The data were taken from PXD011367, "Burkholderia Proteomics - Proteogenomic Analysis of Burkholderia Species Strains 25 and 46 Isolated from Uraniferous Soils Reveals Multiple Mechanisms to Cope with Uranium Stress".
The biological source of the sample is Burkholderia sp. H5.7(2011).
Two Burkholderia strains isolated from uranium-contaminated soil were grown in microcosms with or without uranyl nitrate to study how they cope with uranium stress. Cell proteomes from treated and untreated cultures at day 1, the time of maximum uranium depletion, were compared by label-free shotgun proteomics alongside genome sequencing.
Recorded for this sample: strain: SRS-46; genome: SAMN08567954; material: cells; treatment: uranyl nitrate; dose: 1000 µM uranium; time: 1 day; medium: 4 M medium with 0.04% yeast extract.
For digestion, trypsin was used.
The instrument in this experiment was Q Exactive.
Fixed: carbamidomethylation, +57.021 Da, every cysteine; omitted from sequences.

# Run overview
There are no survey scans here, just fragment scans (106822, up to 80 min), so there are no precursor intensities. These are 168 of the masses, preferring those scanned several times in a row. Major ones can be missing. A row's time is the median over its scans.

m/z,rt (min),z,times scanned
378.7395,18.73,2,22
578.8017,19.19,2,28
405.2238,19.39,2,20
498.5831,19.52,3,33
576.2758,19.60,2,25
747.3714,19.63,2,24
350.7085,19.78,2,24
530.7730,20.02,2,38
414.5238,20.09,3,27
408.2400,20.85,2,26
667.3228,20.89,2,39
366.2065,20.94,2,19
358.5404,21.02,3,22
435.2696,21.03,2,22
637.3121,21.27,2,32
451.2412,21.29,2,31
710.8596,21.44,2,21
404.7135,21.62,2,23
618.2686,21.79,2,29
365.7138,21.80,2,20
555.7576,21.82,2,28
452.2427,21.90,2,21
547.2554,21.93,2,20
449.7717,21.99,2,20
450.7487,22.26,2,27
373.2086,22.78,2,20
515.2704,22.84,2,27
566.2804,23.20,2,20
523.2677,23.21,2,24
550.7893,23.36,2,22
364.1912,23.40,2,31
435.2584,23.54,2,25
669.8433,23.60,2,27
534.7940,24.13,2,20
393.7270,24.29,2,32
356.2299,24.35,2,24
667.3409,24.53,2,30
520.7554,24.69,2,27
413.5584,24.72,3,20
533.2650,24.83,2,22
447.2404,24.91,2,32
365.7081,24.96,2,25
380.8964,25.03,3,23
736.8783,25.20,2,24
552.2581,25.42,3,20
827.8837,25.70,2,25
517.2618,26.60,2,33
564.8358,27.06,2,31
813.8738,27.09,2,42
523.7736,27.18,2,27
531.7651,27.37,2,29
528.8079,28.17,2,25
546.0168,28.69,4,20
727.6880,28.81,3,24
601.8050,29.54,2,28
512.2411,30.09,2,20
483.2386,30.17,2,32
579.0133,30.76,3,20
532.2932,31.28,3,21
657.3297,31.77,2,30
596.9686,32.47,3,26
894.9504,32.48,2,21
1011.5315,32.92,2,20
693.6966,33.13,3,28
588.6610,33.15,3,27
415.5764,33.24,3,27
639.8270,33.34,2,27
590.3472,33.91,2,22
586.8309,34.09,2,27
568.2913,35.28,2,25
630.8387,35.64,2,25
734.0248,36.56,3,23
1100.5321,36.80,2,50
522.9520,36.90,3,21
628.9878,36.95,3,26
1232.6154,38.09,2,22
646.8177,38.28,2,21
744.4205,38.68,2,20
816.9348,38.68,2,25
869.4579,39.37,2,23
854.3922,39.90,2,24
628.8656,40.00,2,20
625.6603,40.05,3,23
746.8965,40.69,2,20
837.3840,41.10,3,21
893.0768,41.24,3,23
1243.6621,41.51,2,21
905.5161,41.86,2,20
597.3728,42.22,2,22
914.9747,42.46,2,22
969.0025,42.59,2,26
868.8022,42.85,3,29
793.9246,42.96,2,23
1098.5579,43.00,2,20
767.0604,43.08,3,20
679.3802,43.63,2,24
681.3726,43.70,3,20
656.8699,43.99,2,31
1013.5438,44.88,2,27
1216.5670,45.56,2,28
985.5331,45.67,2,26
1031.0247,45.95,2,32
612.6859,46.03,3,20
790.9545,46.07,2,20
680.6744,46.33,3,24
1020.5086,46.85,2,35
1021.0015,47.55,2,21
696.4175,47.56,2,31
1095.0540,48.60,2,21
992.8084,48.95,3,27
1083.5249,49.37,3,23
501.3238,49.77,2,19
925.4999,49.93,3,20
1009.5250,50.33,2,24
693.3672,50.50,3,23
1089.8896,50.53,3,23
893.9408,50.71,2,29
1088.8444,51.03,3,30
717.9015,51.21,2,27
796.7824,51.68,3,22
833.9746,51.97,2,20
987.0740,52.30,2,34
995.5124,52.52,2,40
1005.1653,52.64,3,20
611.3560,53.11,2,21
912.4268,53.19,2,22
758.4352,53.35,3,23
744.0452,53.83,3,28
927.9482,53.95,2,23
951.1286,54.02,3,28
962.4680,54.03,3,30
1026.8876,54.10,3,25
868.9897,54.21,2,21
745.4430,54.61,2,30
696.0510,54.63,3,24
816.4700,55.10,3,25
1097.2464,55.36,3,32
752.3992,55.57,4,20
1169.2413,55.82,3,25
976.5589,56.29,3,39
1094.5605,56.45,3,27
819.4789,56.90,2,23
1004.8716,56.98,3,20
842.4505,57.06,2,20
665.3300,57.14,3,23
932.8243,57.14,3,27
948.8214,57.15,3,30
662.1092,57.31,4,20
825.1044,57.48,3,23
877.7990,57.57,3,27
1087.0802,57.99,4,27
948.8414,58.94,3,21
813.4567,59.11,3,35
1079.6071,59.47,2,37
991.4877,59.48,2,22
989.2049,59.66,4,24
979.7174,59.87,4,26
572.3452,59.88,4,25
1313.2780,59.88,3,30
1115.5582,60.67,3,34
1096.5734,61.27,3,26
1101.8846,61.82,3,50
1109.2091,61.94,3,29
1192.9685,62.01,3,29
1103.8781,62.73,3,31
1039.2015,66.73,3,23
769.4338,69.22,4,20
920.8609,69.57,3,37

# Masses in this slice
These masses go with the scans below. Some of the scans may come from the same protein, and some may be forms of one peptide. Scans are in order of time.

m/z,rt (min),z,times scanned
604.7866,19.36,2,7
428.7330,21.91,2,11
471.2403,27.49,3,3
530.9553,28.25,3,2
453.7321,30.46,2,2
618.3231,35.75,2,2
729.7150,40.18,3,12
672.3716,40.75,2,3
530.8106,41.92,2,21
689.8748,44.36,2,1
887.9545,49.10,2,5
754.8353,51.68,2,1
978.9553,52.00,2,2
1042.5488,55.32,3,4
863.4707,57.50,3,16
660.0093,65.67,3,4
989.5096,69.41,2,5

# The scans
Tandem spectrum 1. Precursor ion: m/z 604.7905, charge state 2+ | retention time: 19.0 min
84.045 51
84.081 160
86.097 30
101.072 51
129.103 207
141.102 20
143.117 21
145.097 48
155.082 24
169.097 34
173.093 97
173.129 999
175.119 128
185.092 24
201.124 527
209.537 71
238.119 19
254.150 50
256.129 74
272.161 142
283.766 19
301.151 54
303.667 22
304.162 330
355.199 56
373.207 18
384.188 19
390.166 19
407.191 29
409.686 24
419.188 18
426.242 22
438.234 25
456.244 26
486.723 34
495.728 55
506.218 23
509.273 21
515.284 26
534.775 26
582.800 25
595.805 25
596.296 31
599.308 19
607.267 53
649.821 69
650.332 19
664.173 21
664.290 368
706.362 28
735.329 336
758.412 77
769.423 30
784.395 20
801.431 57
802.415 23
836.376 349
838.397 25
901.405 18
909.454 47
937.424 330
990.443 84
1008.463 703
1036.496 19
Plausible peptides:
1) TVATTAGTSDER 0.99
Fragment ions:
mz,ion
84.045,immonium E-H2O
145.097,internal-AT-CO
155.082,internal-AT-H2O
173.093,internal-AT
173.129,a2
175.119,y1
201.124,b2
254.150,b3-H2O
272.161,b3
304.162,y2
355.199,b4-H2O
373.207,b4
409.686,y8-H2O++
419.188,y3
456.244,b5-H2O
495.728,y10-H2O++
506.218,y4
607.267,y5
664.290,y6
735.329,y7
836.376,y8
937.424,y9
990.443,y10-H2O
1008.463,y10

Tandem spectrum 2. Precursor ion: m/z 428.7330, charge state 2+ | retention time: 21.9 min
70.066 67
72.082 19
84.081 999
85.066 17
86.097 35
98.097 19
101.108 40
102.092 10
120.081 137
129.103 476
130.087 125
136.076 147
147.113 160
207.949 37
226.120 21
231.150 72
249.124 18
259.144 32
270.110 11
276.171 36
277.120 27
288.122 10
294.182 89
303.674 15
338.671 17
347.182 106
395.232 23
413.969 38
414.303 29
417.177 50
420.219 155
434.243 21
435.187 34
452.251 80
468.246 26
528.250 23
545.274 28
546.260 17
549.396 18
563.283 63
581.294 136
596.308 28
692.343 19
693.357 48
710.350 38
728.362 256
Plausible peptides:
1) KFEGTFK 0.99
Fragment ions:
mz,ion
84.081,immonium K-NH3
101.108,a1
120.081,immonium F
129.103,y1-H2O
130.087,y1-NH3
147.113,y1
259.144,b2-NH3
276.171,b2
294.182,y2
395.232,y3
420.219,precursor-NH3++
434.243,y4-H2O
435.187,internal-FEGT
452.251,y4
545.274,b5-H2O
546.260,b5-NH3
563.283,b5
581.294,y5
692.343,b6-H2O
710.350,b6
728.362,y6

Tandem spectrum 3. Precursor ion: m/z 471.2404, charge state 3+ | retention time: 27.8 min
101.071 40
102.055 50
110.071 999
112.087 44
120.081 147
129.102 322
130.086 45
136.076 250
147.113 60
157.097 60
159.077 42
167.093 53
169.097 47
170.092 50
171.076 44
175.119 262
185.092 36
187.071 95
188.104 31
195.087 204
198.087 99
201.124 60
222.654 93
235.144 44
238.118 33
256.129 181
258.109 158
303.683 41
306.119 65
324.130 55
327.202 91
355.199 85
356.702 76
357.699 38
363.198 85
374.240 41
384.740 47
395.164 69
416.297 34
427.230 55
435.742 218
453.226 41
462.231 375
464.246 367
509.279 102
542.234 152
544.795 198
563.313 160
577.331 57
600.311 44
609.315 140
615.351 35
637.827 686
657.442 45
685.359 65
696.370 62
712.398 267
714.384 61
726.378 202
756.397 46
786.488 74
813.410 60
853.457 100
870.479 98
Plausible peptides:
1) HGEAFPAEEIRR 0.99
Fragment ions:
mz,ion
102.055,immonium E
110.071,immonium H
112.087,immonium R-NH3
120.081,immonium F
159.077,internal-GE-CO
167.093,a2
169.097,internal-PA
175.119,y1
187.071,internal-GE
195.087,b2
198.087,b4++
222.654,y3++
258.109,internal-GEA
306.119,b3-H2O
324.130,b3
395.164,b4
427.230,y7-NH3++
435.742,y7++
509.279,y8++
542.234,b5
544.795,y9++
600.311,y10-H2O++
609.315,y10++
637.827,y11++
685.359,y5-NH3
696.370,internal-PAEEIR
756.397,y6-NH3
853.457,y7-NH3
870.479,y7

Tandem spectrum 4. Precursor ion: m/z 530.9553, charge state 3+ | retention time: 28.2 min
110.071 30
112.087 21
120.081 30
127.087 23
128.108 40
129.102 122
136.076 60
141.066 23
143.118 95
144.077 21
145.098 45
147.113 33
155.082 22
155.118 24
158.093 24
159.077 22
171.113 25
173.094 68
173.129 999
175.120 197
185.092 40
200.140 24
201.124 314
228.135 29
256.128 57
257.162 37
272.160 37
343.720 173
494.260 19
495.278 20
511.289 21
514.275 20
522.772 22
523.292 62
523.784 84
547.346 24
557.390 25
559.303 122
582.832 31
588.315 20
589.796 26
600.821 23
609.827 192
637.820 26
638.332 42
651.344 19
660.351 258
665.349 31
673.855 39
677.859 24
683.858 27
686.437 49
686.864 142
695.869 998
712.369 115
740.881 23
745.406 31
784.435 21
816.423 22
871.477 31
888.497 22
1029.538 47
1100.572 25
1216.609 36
Against scan 1, the neutral mass is about 382.28 Da heavier. The peaks in common include scan 1's b2, b3 and y1. Moved by the same mass: scan 1's y2 to 686.437 (y5 here), y4 to 888.497 (y7 here).
Plausible peptides:
1) TVATTAGTSDERLLR 0.99
Fragment ions:
mz,ion
112.087,immonium R-NH3
141.066,internal-GT-H2O
143.118,internal-VA-CO
145.098,internal-AT-CO
155.082,internal-AT-H2O
158.093,y1-NH3
159.077,internal-GT
171.113,internal-VA
173.094,internal-AT
173.129,a2
175.120,y1
201.124,b2
272.160,b3
343.720,y5++
495.278,y8++
523.784,y9++
557.390,y4
559.303,y10++
600.821,y11-H2O++
609.827,y11++
651.344,y12-H2O++
660.351,y12++
686.437,y5
686.864,y13-H2O++
695.869,y13++
745.406,y14++
784.435,y6-NH3
888.497,y7
1029.538,y9-NH3
1100.572,y10-NH3

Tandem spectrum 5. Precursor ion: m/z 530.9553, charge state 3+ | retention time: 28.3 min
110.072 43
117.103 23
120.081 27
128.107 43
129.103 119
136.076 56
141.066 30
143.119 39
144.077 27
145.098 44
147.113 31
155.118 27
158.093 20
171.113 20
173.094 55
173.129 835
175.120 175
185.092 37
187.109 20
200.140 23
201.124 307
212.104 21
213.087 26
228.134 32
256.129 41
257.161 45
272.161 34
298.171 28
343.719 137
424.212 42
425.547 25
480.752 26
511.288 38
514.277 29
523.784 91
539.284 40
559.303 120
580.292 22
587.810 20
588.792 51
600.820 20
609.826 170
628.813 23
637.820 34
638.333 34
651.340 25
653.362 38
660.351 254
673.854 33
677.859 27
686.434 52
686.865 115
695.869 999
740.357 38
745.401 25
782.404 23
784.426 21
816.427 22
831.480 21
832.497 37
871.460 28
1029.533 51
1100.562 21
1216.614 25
The same precursor as scan 4 and at about the same time. Recurring here: that scan's y5, y5++, y9++, y10++, y11++, y12++, y13++ and y14++.
Plausible peptides:
1) TVATTAGTSDERLLR 0.99
Fragment ions:
mz,ion
143.119,internal-VA-CO
145.098,internal-AT-CO
158.093,y1-NH3
171.113,internal-VA
173.094,internal-AT
173.129,a2
175.120,y1
201.124,b2
272.161,b3
343.719,y5++
523.784,y9++
559.303,y10++
600.820,y11-H2O++
609.826,y11++
651.340,y12-H2O++
660.351,y12++
686.434,y5
686.865,y13-H2O++
695.869,y13++
745.401,y14++
784.426,y6-NH3
871.460,y7-NH3
1029.533,y9-NH3
1100.562,y10-NH3

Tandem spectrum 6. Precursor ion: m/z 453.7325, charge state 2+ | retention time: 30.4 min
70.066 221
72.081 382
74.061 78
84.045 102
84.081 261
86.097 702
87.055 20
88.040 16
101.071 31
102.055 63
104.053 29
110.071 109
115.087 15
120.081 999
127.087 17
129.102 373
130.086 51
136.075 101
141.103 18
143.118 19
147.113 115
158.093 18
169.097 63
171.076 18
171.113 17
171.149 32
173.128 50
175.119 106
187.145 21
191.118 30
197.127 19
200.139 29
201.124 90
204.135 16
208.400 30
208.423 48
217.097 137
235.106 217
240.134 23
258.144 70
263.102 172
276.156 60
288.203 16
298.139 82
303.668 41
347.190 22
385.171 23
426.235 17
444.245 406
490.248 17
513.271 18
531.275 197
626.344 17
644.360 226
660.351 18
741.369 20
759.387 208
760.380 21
Plausible peptides:
1) FDLSPAEK 0.99
Fragment ions:
mz,ion
70.066,immonium P
84.045,immonium E-H2O
84.081,immonium K-NH3
86.097,immonium L/I
88.040,immonium D
102.055,immonium E
120.081,immonium F
129.102,y1-H2O
130.086,y1-NH3
141.103,internal-PA-CO
147.113,y1
169.097,internal-PA
173.128,internal-LS-CO
201.124,internal-LS
235.106,a2
258.144,y2-H2O
263.102,b2
276.156,y2
298.139,internal-PAE
347.190,y3
385.171,internal-SPAE
426.235,y4-H2O
444.245,y4
513.271,y5-H2O
531.275,y5
626.344,y6-H2O
644.360,y6
741.369,y7-H2O
759.387,y7

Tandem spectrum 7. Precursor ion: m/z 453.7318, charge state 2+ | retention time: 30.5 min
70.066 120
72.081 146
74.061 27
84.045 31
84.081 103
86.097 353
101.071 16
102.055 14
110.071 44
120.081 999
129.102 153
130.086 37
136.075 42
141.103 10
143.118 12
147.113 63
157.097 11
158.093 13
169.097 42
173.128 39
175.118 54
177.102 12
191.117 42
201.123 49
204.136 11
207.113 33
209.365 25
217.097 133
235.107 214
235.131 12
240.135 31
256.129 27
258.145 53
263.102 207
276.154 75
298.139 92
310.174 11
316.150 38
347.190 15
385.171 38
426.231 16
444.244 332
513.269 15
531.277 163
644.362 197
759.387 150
The same precursor as scan 6 and at about the same time. Recurring here: that scan's b2, y1, y2, y3, y4, y5, y6 and y7.
Plausible peptides:
1) FDLSPAEK 0.99
Fragment ions:
mz,ion
70.066,immonium P
84.045,immonium E-H2O
84.081,immonium K-NH3
86.097,immonium L/I
102.055,immonium E
120.081,immonium F
129.102,y1-H2O
130.086,y1-NH3
141.103,internal-PA-CO
147.113,y1
169.097,internal-PA
173.128,internal-LS-CO
201.123,internal-LS
235.107,a2
256.129,internal-SPA
258.145,y2-H2O
263.102,b2
276.154,y2
298.139,internal-PAE
316.150,internal-DLS
347.190,y3
385.171,internal-SPAE
426.231,y4-H2O
444.244,y4
513.269,y5-H2O
531.277,y5
644.362,y6
759.387,y7

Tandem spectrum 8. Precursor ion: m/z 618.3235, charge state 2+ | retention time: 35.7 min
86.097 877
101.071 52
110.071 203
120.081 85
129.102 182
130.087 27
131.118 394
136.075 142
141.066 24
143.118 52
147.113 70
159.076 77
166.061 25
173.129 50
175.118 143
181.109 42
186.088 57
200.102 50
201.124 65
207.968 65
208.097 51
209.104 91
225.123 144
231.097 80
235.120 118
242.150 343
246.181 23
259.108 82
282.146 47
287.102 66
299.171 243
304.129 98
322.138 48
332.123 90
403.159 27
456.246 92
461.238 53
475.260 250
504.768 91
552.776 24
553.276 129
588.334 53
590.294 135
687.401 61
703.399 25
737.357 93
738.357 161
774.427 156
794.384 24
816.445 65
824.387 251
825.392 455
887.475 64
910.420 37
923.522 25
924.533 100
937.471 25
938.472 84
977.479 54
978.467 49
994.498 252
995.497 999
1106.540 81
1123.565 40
Plausible peptides:
1) LQGLSFDATQR 0.99
Fragment ions:
mz,ion
86.097,immonium L/I
101.071,immonium Q
120.081,immonium F
175.118,y1
225.123,b2-NH3
242.150,b2
282.146,b3-NH3
299.171,b3
475.260,y4
552.776,y10-H2O++
590.294,y5
737.357,y6
824.387,y7
937.471,y8
977.479,y9-NH3
994.498,y9

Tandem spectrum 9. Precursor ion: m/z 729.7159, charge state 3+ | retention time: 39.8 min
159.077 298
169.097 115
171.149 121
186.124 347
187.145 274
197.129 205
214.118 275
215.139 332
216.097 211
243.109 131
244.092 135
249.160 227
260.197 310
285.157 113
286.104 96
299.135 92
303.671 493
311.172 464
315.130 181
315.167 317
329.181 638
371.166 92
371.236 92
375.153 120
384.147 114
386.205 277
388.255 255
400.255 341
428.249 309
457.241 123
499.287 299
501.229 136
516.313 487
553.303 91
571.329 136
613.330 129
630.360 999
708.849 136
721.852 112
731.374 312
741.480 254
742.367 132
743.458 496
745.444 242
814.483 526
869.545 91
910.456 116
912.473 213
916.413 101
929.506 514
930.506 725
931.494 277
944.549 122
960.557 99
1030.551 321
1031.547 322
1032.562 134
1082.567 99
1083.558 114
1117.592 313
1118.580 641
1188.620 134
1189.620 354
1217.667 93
Plausible peptides: no peptide assigned

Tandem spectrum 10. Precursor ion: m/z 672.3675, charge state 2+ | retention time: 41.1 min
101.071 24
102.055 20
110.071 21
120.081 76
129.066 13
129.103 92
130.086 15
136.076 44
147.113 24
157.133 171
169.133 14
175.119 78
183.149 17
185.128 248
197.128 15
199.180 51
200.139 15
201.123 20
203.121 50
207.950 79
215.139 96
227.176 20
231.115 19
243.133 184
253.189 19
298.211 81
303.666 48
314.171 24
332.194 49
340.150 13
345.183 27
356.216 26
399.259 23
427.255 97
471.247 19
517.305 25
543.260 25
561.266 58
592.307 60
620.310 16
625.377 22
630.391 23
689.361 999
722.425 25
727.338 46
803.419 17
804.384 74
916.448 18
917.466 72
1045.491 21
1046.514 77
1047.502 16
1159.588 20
Plausible peptides:
1) ALLELDPPYNAK 0.99
Fragment ions:
mz,ion
102.055,immonium E
129.103,y1-H2O
130.086,y1-NH3
136.076,immonium Y
147.113,y1
157.133,a2
185.128,b2
199.180,internal-LL-CO
200.139,y2-H2O
201.123,y2-NH3
215.139,internal-LE-CO
227.176,internal-LL
243.133,internal-LE
298.211,b3
332.194,y3
345.183,y6++
356.216,internal-LLE
399.259,a4
427.255,b4
471.247,internal-LELD
592.307,y5
689.361,y6
804.384,y7
917.466,y8
1046.514,y9
1159.588,y10

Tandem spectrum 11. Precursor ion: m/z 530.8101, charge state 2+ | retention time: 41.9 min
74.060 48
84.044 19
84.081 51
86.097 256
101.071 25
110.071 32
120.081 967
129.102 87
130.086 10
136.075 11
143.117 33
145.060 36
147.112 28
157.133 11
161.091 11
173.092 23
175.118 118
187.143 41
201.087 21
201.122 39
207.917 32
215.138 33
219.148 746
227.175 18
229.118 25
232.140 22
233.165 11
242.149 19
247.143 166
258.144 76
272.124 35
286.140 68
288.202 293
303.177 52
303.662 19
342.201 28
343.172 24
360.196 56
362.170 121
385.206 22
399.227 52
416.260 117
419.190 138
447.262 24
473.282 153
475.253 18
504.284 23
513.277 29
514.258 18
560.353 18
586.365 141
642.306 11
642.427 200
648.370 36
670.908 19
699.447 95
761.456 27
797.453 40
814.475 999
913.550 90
Plausible peptides: no reliable match

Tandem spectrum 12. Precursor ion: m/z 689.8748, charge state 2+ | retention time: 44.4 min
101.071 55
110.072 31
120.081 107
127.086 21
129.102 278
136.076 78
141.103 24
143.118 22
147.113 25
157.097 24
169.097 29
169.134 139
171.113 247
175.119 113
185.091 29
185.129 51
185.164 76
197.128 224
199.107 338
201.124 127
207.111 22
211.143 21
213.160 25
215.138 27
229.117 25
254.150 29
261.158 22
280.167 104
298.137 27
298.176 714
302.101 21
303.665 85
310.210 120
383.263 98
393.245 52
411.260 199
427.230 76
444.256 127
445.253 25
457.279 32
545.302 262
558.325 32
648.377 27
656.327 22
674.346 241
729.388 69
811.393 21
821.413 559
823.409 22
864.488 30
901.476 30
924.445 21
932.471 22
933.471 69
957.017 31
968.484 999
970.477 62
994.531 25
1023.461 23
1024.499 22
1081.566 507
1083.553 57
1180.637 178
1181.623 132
Plausible peptides:
1) TPVIFFETPATR 0.99
Fragment ions:
mz,ion
120.081,immonium F
141.103,internal-PA-CO
169.097,internal-PA
169.134,internal-PV-CO
171.113,a2
175.119,y1
185.164,internal-VI-CO
197.128,internal-PV
199.107,b2
213.160,internal-VI
261.158,internal-IF
280.167,b3-H2O
298.176,b3
310.210,internal-PVI
383.263,a4
393.245,b4-H2O
411.260,b4
427.230,y4-NH3
444.256,y4
457.279,internal-PVIF
545.302,y5
558.325,b5
674.346,y6
821.413,y7
968.484,y8
1081.566,y9
1180.637,y10

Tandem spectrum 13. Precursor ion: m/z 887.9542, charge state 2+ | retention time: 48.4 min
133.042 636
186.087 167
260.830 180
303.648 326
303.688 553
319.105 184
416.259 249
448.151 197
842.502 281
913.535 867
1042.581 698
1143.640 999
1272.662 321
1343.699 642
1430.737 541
Plausible peptides:
1) LACSAETEAALLEAVAR 0.99
Fragment ions:
mz,ion
133.042,immonium C(cam)
319.105,internal-ACS
416.259,y4
842.502,y8
913.535,y9
1042.581,y10
1143.640,y11
1272.662,y12
1343.699,y13
1430.737,y14

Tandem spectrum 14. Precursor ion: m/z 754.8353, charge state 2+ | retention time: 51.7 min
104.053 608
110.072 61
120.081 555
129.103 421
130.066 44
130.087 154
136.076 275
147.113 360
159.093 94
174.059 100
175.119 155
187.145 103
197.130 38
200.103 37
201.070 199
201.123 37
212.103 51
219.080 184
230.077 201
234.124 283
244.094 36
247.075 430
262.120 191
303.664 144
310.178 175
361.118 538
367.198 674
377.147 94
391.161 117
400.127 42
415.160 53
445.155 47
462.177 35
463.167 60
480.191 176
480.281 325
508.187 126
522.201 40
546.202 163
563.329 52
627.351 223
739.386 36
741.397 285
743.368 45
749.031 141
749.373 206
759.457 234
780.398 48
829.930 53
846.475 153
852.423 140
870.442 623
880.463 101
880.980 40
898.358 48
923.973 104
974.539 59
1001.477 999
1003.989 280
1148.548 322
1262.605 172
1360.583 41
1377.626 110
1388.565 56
Plausible peptides:
1) MDNFMENFLGYK 0.99
Fragment ions:
mz,ion
104.053,immonium M
120.081,immonium F
129.103,y1-H2O
130.087,y1-NH3
136.076,immonium Y
147.113,y1
219.080,a2
230.077,internal-DN
234.124,internal-NF-CO
244.094,internal-EN
247.075,b2
262.120,internal-NF
310.178,y2
361.118,b3
367.198,y3
377.147,internal-DNF
391.161,internal-ENF
480.191,a4
480.281,y4
508.187,b4
522.201,internal-NFME
627.351,y5
741.397,y6
852.423,y7-H2O
870.442,y7
1001.477,y8
1148.548,y9
1360.583,y11-NH3
1377.626,y11

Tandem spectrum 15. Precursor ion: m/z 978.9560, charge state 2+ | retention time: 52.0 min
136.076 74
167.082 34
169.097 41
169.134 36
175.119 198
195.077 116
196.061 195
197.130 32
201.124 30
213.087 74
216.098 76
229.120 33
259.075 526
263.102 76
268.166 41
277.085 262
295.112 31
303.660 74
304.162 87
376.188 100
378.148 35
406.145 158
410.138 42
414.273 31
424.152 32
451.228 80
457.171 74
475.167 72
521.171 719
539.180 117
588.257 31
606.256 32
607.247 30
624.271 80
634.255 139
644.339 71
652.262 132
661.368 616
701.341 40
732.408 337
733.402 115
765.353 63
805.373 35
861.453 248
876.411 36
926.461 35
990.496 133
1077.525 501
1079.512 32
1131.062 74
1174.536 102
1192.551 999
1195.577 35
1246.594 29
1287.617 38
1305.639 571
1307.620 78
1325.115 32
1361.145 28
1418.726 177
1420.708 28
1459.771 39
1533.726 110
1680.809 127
Plausible peptides:
1) EM(+15.99)FDLLDSEEAPLFER 0.99
Fragment ions:
mz,ion
169.097,internal-AP
175.119,y1
201.124,internal-DL-CO
213.087,b2-CH4SO
229.120,internal-DL
259.075,b2-H2O
263.102,internal-FD
277.085,b2
295.112,internal-M(+15.99)F
304.162,y2
376.188,internal-FDL
406.145,b3-H2O
410.138,internal-M(+15.99)FD
424.152,b3
451.228,y3
521.171,b4-H2O
539.180,b4
588.257,y10-NH3++
624.271,a5
634.255,b5-H2O
644.339,y5-NH3
652.262,b5
661.368,y5
701.341,y12-NH3++
732.408,y6
765.353,b6
861.453,y7
990.496,y8
1077.525,y9
1174.536,y10-H2O
1192.551,y10
1287.617,y11-H2O
1305.639,y11
1418.726,y12
1533.726,y13
1680.809,y14

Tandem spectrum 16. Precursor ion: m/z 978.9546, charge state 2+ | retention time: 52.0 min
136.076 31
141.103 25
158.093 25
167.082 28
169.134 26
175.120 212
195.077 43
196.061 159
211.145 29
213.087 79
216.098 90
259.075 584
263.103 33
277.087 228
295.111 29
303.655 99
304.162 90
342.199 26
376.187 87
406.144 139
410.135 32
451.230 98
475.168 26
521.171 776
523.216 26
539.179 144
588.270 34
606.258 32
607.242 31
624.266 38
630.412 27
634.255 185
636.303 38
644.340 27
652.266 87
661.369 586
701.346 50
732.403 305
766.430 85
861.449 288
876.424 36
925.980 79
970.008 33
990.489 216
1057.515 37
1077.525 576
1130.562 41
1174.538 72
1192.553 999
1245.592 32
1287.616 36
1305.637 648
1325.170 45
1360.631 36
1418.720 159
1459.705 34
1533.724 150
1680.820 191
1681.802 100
The same precursor as scan 15 and at about the same time. The peaks in common include that scan's y6, y7, y8, y9, y10, y11, y12 and y14.
Plausible peptides:
1) EM(+15.99)FDLLDSEEAPLFER 0.99
Fragment ions:
mz,ion
158.093,y1-NH3
175.120,y1
211.145,internal-PL
213.087,b2-CH4SO
259.075,b2-H2O
263.103,internal-FD
277.087,b2
295.111,internal-M(+15.99)F
304.162,y2
376.187,internal-FDL
406.144,b3-H2O
451.230,y3
521.171,b4-H2O
539.179,b4
588.270,y10-NH3++
634.255,b5-H2O
644.340,y5-NH3
652.266,b5
661.369,y5
701.346,y12-NH3++
732.403,y6
861.449,y7
990.489,y8
1077.525,y9
1174.538,y10-H2O
1192.553,y10
1287.616,y11-H2O
1305.637,y11
1418.720,y12
1680.820,y14

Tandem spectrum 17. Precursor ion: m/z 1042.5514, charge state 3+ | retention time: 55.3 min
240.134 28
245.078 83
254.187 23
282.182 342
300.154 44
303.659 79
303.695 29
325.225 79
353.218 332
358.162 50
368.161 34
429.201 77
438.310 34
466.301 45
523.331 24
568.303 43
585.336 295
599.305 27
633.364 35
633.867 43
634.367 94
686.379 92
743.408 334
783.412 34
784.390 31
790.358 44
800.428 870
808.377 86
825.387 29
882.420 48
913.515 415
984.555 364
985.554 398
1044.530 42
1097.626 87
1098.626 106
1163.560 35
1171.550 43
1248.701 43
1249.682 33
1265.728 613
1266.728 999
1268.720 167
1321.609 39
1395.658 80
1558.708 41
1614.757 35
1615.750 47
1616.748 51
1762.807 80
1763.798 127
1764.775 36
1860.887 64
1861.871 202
Plausible peptides:
1) ALDKLGPLDHTTMYGFVPALALGGTPALER at M+1 0.90
Fragment ions:
mz,ion
282.182,internal-PAL
300.154,b3
353.218,internal-PALA
368.161,internal-YGF
466.301,internal-PALAL
523.331,b5-H2O
568.303,y5-NH3
585.336,y5
633.364,y13++
633.867,y13++ 13C
686.379,y6
743.408,y7
783.412,y8-NH3
800.428,y8
913.515,y9
984.555,y10
985.554,y10 13C
1097.626,y11
1098.626,y11 13C
1248.701,y13-NH3
1265.728,y13
1266.728,y13 13C

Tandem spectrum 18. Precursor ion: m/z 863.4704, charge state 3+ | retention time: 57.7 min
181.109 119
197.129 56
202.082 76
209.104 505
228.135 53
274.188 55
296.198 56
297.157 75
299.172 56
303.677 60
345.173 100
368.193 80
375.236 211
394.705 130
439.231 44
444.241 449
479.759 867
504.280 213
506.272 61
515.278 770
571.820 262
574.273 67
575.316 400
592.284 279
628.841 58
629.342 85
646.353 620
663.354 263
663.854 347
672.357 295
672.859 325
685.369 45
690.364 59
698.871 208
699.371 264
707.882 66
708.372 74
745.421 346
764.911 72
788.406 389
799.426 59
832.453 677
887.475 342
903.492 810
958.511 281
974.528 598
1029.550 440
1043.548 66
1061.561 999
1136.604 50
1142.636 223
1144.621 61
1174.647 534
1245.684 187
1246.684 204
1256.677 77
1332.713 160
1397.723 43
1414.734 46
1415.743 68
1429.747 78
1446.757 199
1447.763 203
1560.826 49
Plausible peptides: not identified

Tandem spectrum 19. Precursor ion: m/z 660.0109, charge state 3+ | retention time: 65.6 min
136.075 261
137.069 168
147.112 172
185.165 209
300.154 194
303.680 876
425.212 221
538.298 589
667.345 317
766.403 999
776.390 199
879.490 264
Plausible peptides:
1) ADIAGDINESLIVELYSR 0.90
Fragment ions:
mz,ion
136.075,immonium Y
300.154,b3
425.212,y3
538.298,y4
667.345,y5
766.403,y6
879.490,y7

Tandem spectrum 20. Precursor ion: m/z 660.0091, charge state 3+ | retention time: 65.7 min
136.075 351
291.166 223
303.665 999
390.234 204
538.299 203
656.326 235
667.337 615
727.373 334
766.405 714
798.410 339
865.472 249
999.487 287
Same precursor as scan 19 and at about the same time. Recurring here: scan 19's y4, y5 and y6.
Plausible peptides:
1) ADIAGDINESLIVELYSR 0.60
Fragment ions:
mz,ion
136.075,immonium Y
538.299,y4
656.326,b7
667.337,y5
766.405,y6

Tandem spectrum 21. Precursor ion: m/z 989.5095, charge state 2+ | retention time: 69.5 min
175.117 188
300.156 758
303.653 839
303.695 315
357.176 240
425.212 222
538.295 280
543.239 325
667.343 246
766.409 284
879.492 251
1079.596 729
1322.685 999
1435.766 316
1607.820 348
The same neutral mass as scan 19, at another charge, but 4 min later. Recurring here: that scan's b3, y3, y4, y5, y6 and y7.
Plausible peptides:
1) ADIAGDINESLIVELYSR 0.99
Fragment ions:
mz,ion
175.117,y1
300.156,b3
357.176,internal-INE
425.212,y3
538.295,y4
543.239,b6
667.343,y5
766.409,y6
879.492,y7
1079.596,y9
1322.685,y11
1435.766,y12
1607.820,y14

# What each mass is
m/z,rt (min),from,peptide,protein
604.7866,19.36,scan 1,TVATTAGTSDER,ABC transporter (A0A1B4PZW9)
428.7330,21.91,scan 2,KFEGTFK,rpsD
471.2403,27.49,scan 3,HGEAFPAEEIRR,Cell division protein ZapA (A0A095EW07)
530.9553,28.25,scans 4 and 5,TVATTAGTSDERLLR,ABC transporter (A0A1B4PZW9)
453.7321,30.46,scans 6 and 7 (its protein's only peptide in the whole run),FDLSPAEK,tagI-6 (rests on one peptide)
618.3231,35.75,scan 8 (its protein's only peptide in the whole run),LQGLSFDATQR,DUF3564 family protein (A0A1B4LLN3) (rests on one peptide)
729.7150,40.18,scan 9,unassigned,-
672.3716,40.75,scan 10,ALLELDPPYNAK,Peptidase M20/M25/M40 family protein (A0AA88Z2R3)
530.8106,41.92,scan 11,unassigned,-
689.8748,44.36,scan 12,TPVIFFETPATR,Peptidase M20/M25/M40 family protein (A0AA88Z2R3)
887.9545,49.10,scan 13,LACSAETEAALLEAVAR,Cell division protein ZapA (A0A095EW07)
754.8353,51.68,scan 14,MDNFMENFLGYK,DUF1851 domain-containing protein (A0AAX2RLZ6)
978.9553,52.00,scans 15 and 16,EM(+15.99)FDLLDSEEAPLFER,DUF1851 domain-containing protein (A0AAX2RLZ6)
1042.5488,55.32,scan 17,ALDKLGPLDHTTMYGFVPALALGGTPALER at M+1,DUF1851 domain-containing protein (A0AAX2RLZ6)
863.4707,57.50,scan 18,unassigned,-
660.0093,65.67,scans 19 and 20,ADIAGDINESLIVELYSR,rpsD
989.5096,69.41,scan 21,ADIAGDINESLIVELYSR,rpsD

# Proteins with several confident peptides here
- Scans 1, 4 and 5: 2 peptides of ABC transporter (WT26_26630, A0A1B4PZW9, Burkholderia cepacia). These scans cover residues 155-169 of its 302 residues.
- Scans 2, 19 and 21: 2 peptides of Small ribosomal subunit protein uS4 (rpsD, A0AB74D970, Burkholderia ubonensis). These scans cover residues 178-184 and 190-207 of its 207 residues. Scan 20 may belong here too.
- Scans 3 and 13: 2 peptides of Cell division protein ZapA (DM43_5277, A0A095EW07, Burkholderia cepacia). These scans cover residues 17-33 and 74-85 of its 104 residues.
- Scans 10 and 12: 2 peptides of Peptidase M20/M25/M40 family protein (DM43_335, A0AA88Z2R3, Burkholderia cepacia). These scans cover residues 84-95 and 372-383 of its 484 residues.
- Scans 14, 15, 16 and 17: 3 peptides of DUF1851 domain-containing protein (E3D37_24110, A0AAX2RLZ6, Burkholderia cepacia). These scans cover residues 1-12 and 142-187 of its 222 residues.